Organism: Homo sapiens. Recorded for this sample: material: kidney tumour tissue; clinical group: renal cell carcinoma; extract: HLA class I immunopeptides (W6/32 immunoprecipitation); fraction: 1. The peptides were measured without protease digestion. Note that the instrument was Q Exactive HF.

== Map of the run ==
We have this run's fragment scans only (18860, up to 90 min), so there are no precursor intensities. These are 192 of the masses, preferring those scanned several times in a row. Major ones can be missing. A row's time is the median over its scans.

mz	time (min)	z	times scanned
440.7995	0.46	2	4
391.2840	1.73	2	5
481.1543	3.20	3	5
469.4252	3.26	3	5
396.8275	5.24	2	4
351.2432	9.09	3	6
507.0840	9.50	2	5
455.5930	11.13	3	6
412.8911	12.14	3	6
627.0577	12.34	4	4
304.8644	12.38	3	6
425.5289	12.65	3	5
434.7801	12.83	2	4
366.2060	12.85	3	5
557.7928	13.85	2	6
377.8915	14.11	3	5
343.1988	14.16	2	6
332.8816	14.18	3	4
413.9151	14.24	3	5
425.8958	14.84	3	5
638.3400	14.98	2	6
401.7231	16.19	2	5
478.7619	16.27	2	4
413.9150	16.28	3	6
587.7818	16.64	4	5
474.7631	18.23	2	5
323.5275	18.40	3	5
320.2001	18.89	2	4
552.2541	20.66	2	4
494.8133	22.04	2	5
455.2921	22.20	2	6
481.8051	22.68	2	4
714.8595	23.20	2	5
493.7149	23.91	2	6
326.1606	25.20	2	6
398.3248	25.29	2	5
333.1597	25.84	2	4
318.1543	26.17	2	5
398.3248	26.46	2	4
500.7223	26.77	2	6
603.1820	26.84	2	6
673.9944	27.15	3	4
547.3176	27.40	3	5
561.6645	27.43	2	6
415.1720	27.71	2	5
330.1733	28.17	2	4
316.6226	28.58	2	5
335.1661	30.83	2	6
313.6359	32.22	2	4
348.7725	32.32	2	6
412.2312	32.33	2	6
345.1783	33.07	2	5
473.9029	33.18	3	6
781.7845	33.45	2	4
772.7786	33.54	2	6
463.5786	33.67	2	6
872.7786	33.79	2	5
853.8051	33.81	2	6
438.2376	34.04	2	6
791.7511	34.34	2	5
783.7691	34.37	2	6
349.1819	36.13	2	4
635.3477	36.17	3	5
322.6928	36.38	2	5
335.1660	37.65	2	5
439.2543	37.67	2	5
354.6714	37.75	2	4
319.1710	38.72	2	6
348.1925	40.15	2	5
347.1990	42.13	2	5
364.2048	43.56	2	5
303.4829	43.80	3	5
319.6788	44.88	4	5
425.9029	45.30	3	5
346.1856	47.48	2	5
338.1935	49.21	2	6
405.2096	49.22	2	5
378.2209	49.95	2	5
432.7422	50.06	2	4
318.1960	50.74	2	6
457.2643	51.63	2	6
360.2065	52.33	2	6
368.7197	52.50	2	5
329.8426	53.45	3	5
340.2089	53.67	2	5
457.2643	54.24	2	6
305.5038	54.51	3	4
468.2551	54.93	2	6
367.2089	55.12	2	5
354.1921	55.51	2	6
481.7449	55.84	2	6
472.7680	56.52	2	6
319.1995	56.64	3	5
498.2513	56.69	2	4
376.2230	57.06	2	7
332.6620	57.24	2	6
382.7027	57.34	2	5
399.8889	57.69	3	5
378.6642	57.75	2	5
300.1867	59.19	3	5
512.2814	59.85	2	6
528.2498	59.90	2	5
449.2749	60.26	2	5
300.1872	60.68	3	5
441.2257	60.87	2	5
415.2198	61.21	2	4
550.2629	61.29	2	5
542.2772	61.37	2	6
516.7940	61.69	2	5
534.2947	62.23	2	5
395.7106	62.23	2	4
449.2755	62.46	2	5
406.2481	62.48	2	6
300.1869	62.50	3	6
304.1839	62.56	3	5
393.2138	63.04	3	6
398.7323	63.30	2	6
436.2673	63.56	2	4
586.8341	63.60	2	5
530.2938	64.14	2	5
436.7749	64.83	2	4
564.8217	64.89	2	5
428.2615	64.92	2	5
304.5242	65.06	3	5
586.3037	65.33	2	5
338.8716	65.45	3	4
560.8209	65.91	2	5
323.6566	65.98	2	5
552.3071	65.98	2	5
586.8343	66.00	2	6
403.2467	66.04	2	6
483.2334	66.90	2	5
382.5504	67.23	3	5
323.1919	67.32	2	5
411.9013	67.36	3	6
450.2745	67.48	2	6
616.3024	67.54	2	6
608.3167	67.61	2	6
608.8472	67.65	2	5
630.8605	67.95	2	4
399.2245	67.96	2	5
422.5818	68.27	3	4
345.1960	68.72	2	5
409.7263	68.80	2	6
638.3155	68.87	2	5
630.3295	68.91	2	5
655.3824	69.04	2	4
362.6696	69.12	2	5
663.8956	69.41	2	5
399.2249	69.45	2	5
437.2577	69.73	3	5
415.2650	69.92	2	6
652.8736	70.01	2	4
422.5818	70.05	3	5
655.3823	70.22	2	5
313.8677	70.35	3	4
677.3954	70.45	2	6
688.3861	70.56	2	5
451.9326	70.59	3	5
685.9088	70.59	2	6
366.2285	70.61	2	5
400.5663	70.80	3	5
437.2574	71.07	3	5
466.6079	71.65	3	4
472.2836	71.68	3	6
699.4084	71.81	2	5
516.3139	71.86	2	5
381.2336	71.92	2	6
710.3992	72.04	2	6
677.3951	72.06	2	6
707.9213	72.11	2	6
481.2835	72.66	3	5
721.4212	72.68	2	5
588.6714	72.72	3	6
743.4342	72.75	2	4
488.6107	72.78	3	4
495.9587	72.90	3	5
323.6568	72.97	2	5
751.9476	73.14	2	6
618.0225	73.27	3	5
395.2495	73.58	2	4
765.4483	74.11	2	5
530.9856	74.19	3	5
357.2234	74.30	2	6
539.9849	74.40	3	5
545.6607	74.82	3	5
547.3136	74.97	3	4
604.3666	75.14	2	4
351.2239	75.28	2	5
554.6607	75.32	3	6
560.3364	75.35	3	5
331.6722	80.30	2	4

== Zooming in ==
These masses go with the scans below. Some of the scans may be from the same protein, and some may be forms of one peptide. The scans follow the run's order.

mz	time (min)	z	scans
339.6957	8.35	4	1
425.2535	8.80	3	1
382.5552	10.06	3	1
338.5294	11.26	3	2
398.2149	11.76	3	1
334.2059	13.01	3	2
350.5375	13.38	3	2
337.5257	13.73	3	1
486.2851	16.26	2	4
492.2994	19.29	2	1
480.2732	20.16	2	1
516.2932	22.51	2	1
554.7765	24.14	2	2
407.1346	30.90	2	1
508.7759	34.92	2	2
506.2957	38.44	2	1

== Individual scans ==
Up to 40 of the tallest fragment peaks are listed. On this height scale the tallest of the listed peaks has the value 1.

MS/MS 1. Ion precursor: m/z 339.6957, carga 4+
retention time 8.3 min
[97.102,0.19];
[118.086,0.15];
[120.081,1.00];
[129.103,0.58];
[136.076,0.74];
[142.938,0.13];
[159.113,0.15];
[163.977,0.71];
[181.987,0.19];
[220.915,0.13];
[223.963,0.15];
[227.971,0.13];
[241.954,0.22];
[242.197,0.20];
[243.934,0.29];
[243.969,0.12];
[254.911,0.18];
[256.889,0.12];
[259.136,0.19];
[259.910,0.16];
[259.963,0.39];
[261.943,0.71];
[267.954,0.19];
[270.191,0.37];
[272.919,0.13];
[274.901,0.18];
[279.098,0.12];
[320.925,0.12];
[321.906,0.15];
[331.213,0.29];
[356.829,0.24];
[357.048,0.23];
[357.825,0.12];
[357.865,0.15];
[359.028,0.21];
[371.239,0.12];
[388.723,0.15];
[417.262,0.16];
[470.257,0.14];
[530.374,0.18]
Ranking:
1. RIFYDMKVRK, very high
Annotated peaks: imm(F) (120.081), imm(Y) (136.076), y1-H2O (129.103), b2 (270.191), y5^2 (331.213), a2 (242.197), y4 (530.374), b3 (417.262), y6^2 (388.723), y7^2 (470.257)

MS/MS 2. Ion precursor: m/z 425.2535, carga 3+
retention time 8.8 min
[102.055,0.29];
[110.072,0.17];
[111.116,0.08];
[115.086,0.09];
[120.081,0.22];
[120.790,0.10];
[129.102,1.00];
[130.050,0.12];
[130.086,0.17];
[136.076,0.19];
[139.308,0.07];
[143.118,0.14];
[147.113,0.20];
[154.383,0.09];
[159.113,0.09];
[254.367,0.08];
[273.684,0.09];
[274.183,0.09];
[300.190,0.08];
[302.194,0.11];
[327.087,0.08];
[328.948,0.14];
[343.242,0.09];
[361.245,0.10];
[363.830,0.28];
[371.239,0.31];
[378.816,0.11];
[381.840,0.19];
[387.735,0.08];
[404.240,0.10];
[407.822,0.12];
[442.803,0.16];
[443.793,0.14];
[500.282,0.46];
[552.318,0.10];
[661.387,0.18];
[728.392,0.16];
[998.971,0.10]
Ranking:
1. RTIELDGKTIK, very high
Annotated peaks: y1-H2O (129.102), b4 (500.282), b3 (371.239), imm(E) (102.055), y1 (147.113), y6 (661.387), y1-NH3 (130.086), b6 (728.392), y3 (361.245), y5^2 (273.684), a3 (343.242), y7^2 (387.735)

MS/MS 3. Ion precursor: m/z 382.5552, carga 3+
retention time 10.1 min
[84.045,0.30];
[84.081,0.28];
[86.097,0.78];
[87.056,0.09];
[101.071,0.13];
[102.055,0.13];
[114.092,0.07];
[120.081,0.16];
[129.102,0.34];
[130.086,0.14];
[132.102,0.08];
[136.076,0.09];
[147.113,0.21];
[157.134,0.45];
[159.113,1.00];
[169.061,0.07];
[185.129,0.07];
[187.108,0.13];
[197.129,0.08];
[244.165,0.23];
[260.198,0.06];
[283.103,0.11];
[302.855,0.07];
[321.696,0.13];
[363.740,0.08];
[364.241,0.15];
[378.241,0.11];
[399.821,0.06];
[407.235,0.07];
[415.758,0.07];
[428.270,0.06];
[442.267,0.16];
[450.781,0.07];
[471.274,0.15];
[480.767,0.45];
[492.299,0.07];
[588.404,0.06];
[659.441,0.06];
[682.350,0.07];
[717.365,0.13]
Ranking:
1. SVEGNASKILK, very high
Annotated peaks: a2 (159.113), imm(L/I) (86.097), y1-H2O (129.102), imm(E-H2O) (84.045), imm(K-NH3) (84.081), y1 (147.113), y9-H2O^2 (471.274), y1-NH3 (130.086), imm(E) (102.055), b2 (187.108), y7-H2O^2 (378.241), imm(N) (87.056), y8^2 (415.758), y6 (659.441), y2 (260.198), y5 (588.404)

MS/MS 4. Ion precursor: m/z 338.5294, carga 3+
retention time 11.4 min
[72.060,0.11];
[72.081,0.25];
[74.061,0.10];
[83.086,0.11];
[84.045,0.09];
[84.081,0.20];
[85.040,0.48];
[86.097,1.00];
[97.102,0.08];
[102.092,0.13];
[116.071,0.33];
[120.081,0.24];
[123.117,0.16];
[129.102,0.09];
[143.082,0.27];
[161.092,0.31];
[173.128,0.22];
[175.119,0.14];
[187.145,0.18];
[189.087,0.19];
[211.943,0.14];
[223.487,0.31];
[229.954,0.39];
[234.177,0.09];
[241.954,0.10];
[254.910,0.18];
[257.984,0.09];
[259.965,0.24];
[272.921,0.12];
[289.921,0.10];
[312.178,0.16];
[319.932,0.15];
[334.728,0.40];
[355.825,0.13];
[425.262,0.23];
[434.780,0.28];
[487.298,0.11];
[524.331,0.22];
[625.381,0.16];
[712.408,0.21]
Ranking:
1. STLSTVIHR, very high
Annotated peaks: imm(L/I) (86.097), a2 (161.092), imm(V) (72.081), y3 (425.262), y4 (524.331), y6 (712.408), b2 (189.087), y2 (312.178), y5 (625.381), y1 (175.119), imm(T) (74.061)

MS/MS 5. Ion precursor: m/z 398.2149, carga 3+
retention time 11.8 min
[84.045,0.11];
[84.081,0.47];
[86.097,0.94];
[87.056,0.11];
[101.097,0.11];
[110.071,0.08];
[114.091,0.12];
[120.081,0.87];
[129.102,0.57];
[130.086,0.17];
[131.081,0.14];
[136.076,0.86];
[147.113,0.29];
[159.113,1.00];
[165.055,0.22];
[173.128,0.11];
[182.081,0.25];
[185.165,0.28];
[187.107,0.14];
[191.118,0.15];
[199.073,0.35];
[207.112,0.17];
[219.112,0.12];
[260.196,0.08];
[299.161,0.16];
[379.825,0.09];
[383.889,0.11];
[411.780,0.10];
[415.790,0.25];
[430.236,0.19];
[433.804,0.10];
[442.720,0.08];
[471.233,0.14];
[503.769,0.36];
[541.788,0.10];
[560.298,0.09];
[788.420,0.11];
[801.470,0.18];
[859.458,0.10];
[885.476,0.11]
Ranking:
1. SVFAEERNLK, very high
Annotated peaks: a2 (159.113), imm(L/I) (86.097), imm(F) (120.081), y1-H2O (129.102), imm(K-NH3) (84.081), y8^2 (503.769), y1 (147.113), y7^2 (430.236), y1-NH3 (130.086), internal-FA-CO (191.118), b2 (187.107), internal-FA (219.112), y6 (788.420), imm(N) (87.056), imm(E-H2O) (84.045), y7 (859.458), y2 (260.196)

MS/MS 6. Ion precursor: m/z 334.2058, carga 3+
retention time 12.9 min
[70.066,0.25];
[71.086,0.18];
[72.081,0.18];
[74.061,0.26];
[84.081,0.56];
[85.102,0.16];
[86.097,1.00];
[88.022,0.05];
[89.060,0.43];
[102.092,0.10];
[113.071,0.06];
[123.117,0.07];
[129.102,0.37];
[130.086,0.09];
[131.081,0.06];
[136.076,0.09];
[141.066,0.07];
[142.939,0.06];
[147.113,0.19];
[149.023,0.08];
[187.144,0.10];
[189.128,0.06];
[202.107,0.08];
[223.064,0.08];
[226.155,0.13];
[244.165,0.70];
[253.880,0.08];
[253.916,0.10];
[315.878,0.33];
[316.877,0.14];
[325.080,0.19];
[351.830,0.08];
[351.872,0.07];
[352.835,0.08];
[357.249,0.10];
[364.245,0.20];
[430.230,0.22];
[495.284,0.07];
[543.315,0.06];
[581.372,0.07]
Ranking:
1. KVSDLTIPK, very high
Annotated peaks: imm(L/I) (86.097), y2 (244.165), imm(K-NH3) (84.081), y1-H2O (129.102), y1^2 (74.061), imm(P) (70.066), b4 (430.230), y1 (147.113), imm(V) (72.081), y2-H2O (226.155), y3 (357.249), y1-NH3 (130.086), b5 (543.315)

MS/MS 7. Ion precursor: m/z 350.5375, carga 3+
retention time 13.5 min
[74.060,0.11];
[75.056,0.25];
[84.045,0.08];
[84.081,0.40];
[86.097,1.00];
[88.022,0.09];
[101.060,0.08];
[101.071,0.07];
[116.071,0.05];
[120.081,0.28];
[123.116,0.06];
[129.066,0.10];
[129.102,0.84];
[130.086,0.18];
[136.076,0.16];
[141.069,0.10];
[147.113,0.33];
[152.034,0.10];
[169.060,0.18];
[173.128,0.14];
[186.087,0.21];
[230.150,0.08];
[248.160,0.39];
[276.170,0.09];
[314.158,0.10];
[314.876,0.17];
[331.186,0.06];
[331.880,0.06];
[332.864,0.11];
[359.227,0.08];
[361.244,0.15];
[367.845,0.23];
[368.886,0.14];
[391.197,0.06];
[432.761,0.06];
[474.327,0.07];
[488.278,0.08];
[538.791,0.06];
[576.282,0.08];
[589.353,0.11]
Ranking:
1. GQFKDIITK, very high
Annotated peaks: imm(L/I) (86.097), y1-H2O (129.102), imm(K-NH3) (84.081), y2 (248.160), y1 (147.113), imm(F) (120.081), b2 (186.087), y1-NH3 (130.086), b2-NH3 (169.060), y3 (361.244), y5 (589.353), y1^2 (74.060), internal-FK (276.170), imm(Q-NH3) (84.045), b5 (576.282), y6^2 (359.227), y8-NH3^2 (488.278), y2-H2O (230.150), y4 (474.327), imm(Q) (101.071), internal-FKD (391.197), y7^2 (432.761), y2-NH3^2 (116.071)

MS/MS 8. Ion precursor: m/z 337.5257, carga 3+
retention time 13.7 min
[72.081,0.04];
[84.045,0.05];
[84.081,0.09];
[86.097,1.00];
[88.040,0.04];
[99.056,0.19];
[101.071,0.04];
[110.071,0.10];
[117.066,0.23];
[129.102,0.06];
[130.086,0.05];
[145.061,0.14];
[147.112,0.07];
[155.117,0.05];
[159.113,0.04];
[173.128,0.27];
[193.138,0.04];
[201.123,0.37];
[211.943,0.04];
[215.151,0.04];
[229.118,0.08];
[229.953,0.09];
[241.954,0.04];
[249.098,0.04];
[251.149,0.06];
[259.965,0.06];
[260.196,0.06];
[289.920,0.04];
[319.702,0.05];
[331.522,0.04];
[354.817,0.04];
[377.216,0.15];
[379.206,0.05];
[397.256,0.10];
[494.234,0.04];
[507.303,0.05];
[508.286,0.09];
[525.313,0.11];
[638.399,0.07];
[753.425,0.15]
Ranking:
1. GSIDIQHLK, very high
Annotated peaks: imm(L/I) (86.097), internal-SI (201.123), internal-SI-CO (173.128), a2 (117.066), y6^2 (377.216), y6 (753.425), b2 (145.061), y4 (525.313), imm(H) (110.071), y3 (397.256), y4-NH3 (508.286), imm(K-NH3) (84.081), internal-ID (229.118), y5 (638.399), y1 (147.112), internal-HL (251.149), y2 (260.196), y1-H2O (129.102), y5^2 (319.702), y1-NH3 (130.086), imm(Q-NH3) (84.045), internal-IQH (379.206), y4-H2O (507.303), internal-DIQH (494.234), imm(D) (88.040), imm(Q) (101.071), precursor-H2O^3 (331.522)

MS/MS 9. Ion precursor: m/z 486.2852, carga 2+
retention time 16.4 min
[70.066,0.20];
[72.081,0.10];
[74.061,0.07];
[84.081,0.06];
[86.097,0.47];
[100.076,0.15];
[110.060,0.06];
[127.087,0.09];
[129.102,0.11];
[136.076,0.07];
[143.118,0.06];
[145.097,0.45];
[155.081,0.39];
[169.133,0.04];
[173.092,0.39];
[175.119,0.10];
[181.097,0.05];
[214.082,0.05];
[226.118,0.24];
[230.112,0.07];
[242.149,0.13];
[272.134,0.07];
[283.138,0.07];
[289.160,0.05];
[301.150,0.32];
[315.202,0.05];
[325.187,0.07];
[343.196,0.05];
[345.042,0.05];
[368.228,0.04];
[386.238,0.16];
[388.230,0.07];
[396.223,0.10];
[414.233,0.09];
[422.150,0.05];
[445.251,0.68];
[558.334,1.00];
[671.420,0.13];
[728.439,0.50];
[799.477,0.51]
Ranking:
1. ATAGIIGVNR, very high
Annotated peaks: y5 (558.334), y4 (445.251), y8 (799.477), y7 (728.439), imm(L/I) (86.097), a2 (145.097), b2-H2O (155.081), b2 (173.092), b4 (301.150), b3-H2O (226.118), a5 (386.238), internal-AGI (242.149), y6 (671.420), b5-H2O (396.223), imm(V) (72.081), y1 (175.119), b5 (414.233), y3 (388.230), b4-H2O (283.138), imm(T) (74.061), internal-TAG (230.112), y2-NH3 (272.134), internal-TAGI (343.196), y2 (289.160)

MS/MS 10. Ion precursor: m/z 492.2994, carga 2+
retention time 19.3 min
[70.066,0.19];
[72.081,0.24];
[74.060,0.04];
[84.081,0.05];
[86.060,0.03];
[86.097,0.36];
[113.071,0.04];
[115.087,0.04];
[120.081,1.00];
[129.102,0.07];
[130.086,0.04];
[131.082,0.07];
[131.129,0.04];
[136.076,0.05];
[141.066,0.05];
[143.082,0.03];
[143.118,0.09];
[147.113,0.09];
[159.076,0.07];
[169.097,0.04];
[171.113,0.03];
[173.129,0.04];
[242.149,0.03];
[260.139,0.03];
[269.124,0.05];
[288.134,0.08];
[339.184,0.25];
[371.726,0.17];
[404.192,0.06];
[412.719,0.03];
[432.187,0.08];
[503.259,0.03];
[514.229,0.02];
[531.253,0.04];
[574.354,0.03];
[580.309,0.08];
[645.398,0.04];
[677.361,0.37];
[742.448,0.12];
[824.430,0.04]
Ranking:
1. GAIPAAIATAK, high
Annotated peaks: imm(L/I) (86.097), imm(P) (70.066), y8^2 (371.726), y8 (742.448), y1 (147.113), y1-H2O (129.102), imm(K-NH3) (84.081), imm(T) (74.060), y7 (645.398), y1-NH3 (130.086), y6 (574.354), b3 (242.149)

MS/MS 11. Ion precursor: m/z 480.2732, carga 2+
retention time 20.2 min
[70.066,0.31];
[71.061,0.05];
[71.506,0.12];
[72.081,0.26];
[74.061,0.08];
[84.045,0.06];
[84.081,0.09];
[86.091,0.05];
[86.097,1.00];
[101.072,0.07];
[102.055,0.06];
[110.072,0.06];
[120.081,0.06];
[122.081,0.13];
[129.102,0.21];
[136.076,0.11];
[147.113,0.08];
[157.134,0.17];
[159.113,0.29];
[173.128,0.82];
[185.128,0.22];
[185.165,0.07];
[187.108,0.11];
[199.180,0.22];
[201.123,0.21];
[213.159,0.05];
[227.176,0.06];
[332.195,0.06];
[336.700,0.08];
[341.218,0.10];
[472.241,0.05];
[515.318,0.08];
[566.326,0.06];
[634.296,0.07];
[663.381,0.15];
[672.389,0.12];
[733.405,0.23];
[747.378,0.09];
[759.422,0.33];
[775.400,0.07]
Ranking:
1. TVSPESVLK, high
Annotated peaks: imm(L/I) (86.097), a2 (173.128), y7 (759.422), imm(P) (70.066), internal-VS-CO (159.113), imm(V) (72.081), y1-H2O (129.102), b2 (201.123), y6 (672.389), internal-VS (187.108), imm(K-NH3) (84.081), y6^2 (336.700), a1 (74.061), y1 (147.113), internal-VL-CO (185.165), imm(E-H2O) (84.045), imm(E) (102.055), internal-VL (213.159)

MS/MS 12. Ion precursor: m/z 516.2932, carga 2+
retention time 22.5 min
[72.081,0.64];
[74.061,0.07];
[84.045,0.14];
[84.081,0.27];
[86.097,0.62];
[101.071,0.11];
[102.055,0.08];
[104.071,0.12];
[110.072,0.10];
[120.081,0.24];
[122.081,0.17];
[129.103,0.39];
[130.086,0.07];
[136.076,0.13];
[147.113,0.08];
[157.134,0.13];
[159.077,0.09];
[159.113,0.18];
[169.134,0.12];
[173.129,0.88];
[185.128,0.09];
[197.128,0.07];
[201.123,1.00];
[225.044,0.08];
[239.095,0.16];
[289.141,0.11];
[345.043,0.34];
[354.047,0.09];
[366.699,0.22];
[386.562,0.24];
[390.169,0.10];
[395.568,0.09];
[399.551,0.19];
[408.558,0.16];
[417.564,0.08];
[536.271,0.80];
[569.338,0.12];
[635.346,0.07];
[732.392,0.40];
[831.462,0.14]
Ranking:
1. TVVPVPYEK, very high
Annotated peaks: b2 (201.123), a2 (173.129), y4 (536.271), imm(V) (72.081), y6 (732.392), y1-H2O (129.103), imm(K-NH3) (84.081), y6^2 (366.699), imm(E-H2O) (84.045), y7 (831.462), imm(Y) (136.076), internal-VP-CO (169.134), internal-PYE (390.169), imm(E) (102.055), y1 (147.113), y5 (635.346), y1-NH3 (130.086), internal-VP (197.128), a1 (74.061)

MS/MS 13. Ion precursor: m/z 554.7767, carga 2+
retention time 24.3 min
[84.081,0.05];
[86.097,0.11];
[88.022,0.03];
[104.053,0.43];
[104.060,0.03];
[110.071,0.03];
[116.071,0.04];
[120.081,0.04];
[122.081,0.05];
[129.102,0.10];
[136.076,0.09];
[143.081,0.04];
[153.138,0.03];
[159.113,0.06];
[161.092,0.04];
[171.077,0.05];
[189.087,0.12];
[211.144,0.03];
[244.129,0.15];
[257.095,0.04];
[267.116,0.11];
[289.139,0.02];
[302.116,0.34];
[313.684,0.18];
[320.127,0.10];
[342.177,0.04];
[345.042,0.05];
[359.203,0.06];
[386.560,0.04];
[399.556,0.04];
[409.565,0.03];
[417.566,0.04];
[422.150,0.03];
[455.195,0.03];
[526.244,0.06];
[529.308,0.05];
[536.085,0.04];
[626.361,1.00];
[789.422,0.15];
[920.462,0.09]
Ranking:
1. STMYPGLPSR, very high
Annotated peaks: y6 (626.361), imm(M) (104.053), b3-H2O (302.116), y6^2 (313.684), y7 (789.422), b2 (189.087), imm(L/I) (86.097), b3 (320.127), y8 (920.462), imm(Y) (136.076), y3 (359.203), b2-H2O (171.077), y5 (529.308), a2 (161.092), y3-NH3 (342.177), internal-LP (211.144)

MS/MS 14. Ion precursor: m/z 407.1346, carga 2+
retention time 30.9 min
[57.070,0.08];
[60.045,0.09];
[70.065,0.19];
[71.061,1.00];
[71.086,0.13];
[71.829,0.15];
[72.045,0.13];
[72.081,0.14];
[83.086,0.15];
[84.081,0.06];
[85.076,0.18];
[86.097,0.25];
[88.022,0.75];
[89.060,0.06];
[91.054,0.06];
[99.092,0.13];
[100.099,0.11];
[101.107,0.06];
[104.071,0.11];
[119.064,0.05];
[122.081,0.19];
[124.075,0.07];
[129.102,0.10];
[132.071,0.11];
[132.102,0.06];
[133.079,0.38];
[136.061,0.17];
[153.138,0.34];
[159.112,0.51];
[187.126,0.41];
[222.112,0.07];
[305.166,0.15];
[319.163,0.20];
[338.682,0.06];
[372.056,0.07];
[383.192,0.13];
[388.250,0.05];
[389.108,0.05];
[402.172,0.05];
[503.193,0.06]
Ranking: none found

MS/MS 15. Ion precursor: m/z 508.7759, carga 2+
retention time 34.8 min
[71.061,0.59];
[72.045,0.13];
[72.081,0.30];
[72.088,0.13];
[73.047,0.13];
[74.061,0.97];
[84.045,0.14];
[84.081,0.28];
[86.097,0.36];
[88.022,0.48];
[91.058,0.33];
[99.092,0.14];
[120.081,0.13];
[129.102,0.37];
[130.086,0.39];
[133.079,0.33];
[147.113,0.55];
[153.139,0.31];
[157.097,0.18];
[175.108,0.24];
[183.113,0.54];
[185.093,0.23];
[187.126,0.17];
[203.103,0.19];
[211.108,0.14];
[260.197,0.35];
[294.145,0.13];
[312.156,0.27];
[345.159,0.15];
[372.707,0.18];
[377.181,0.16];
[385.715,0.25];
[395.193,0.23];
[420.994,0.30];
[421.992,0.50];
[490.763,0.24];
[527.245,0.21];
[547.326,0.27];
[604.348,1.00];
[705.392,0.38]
Ranking:
1. [Gln->pyro-Glu]-QVTTGGMVLK, very high
Annotated peaks: y6 (604.348), imm(T) (74.061), y1 (147.113), a2 (183.113), y1-NH3 (130.086), y7 (705.392), y1-H2O (129.102), imm(L/I) (86.097), y2 (260.197), imm(V) (72.081), imm(K-NH3) (84.081), b3 (312.156), y5 (547.326), internal-TT-CO (175.108), b4-H2O (395.193), internal-TT-H2O (185.093), b6 (527.245), internal-TT (203.103), internal-GGMV (345.159), a1 (84.045), b2 (211.108), b3-H2O (294.145)

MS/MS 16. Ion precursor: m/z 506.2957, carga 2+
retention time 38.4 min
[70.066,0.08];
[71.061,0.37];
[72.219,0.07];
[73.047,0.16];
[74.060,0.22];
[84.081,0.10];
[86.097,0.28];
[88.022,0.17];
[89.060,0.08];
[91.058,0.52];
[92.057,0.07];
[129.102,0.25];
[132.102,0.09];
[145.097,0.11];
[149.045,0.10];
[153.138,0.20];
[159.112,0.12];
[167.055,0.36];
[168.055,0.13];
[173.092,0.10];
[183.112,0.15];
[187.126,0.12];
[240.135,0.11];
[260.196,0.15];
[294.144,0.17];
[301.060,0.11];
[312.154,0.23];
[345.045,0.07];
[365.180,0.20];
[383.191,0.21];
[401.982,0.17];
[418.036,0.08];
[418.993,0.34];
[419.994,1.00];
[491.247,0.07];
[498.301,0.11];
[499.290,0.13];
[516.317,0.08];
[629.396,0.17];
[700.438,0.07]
Ranking:
1. [Gln->pyro-Glu]-QVTALQQKI, very high
Annotated peaks: imm(L/I) (86.097), b3 (312.154), imm(T) (74.060), b4 (383.191), b4-H2O (365.180), b3-H2O (294.144), y5 (629.396), y2 (260.196), a2 (183.112), y4-NH3 (499.290), y4-H2O (498.301), imm(K-NH3) (84.081), y1 (132.102), y4 (516.317), y6 (700.438)

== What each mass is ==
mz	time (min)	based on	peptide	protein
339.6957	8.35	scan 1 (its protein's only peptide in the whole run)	RIFYDMKVRK	DSTN (rests on one peptide)
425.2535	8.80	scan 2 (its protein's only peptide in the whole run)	RTIELDGKTIK	RAB1A (or a close relative) (rests on one peptide)
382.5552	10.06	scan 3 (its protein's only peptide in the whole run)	SVEGNASKILK	CCDC88A (rests on one peptide)
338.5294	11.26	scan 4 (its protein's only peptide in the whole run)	STLSTVIHR	GRB10 (rests on one peptide)
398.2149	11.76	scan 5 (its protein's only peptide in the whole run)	SVFAEERNLK	ZNF638 (rests on one peptide)
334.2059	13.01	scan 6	KVSDLTIPK	PLEKHG2
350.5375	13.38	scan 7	GQFKDIITK	CLTC (or a close relative)
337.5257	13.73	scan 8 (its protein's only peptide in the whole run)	GSIDIQHLK	DYNC2I1 (rests on one peptide)
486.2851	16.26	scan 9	ATAGIIGVNR	CLTC
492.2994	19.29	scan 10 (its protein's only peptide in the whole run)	GAIPAAIATAK	UBXN4 (rests on one peptide)
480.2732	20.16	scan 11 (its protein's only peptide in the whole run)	TVSPESVLK	ADK (rests on one peptide)
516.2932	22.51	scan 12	TVVPVPYEK	GTF2I
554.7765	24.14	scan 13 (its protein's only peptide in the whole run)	STMYPGLPSR	ACTR2 (rests on one peptide)
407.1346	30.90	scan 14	unknown	-
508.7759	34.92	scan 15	[Gln->pyro-Glu]-QVTTGGMVLK	C1QB
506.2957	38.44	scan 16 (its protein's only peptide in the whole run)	[Gln->pyro-Glu]-QVTALQQKI	SYNE2 (rests on one peptide)

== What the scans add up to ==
- Scans 7 and 9: 2 peptides of Clathrin heavy chain 1 (CLTC, Q00610). These scans cover residues 311-320 and 1389-1397 of its 1675 residues. 1 of the peptides could also come from a close relative.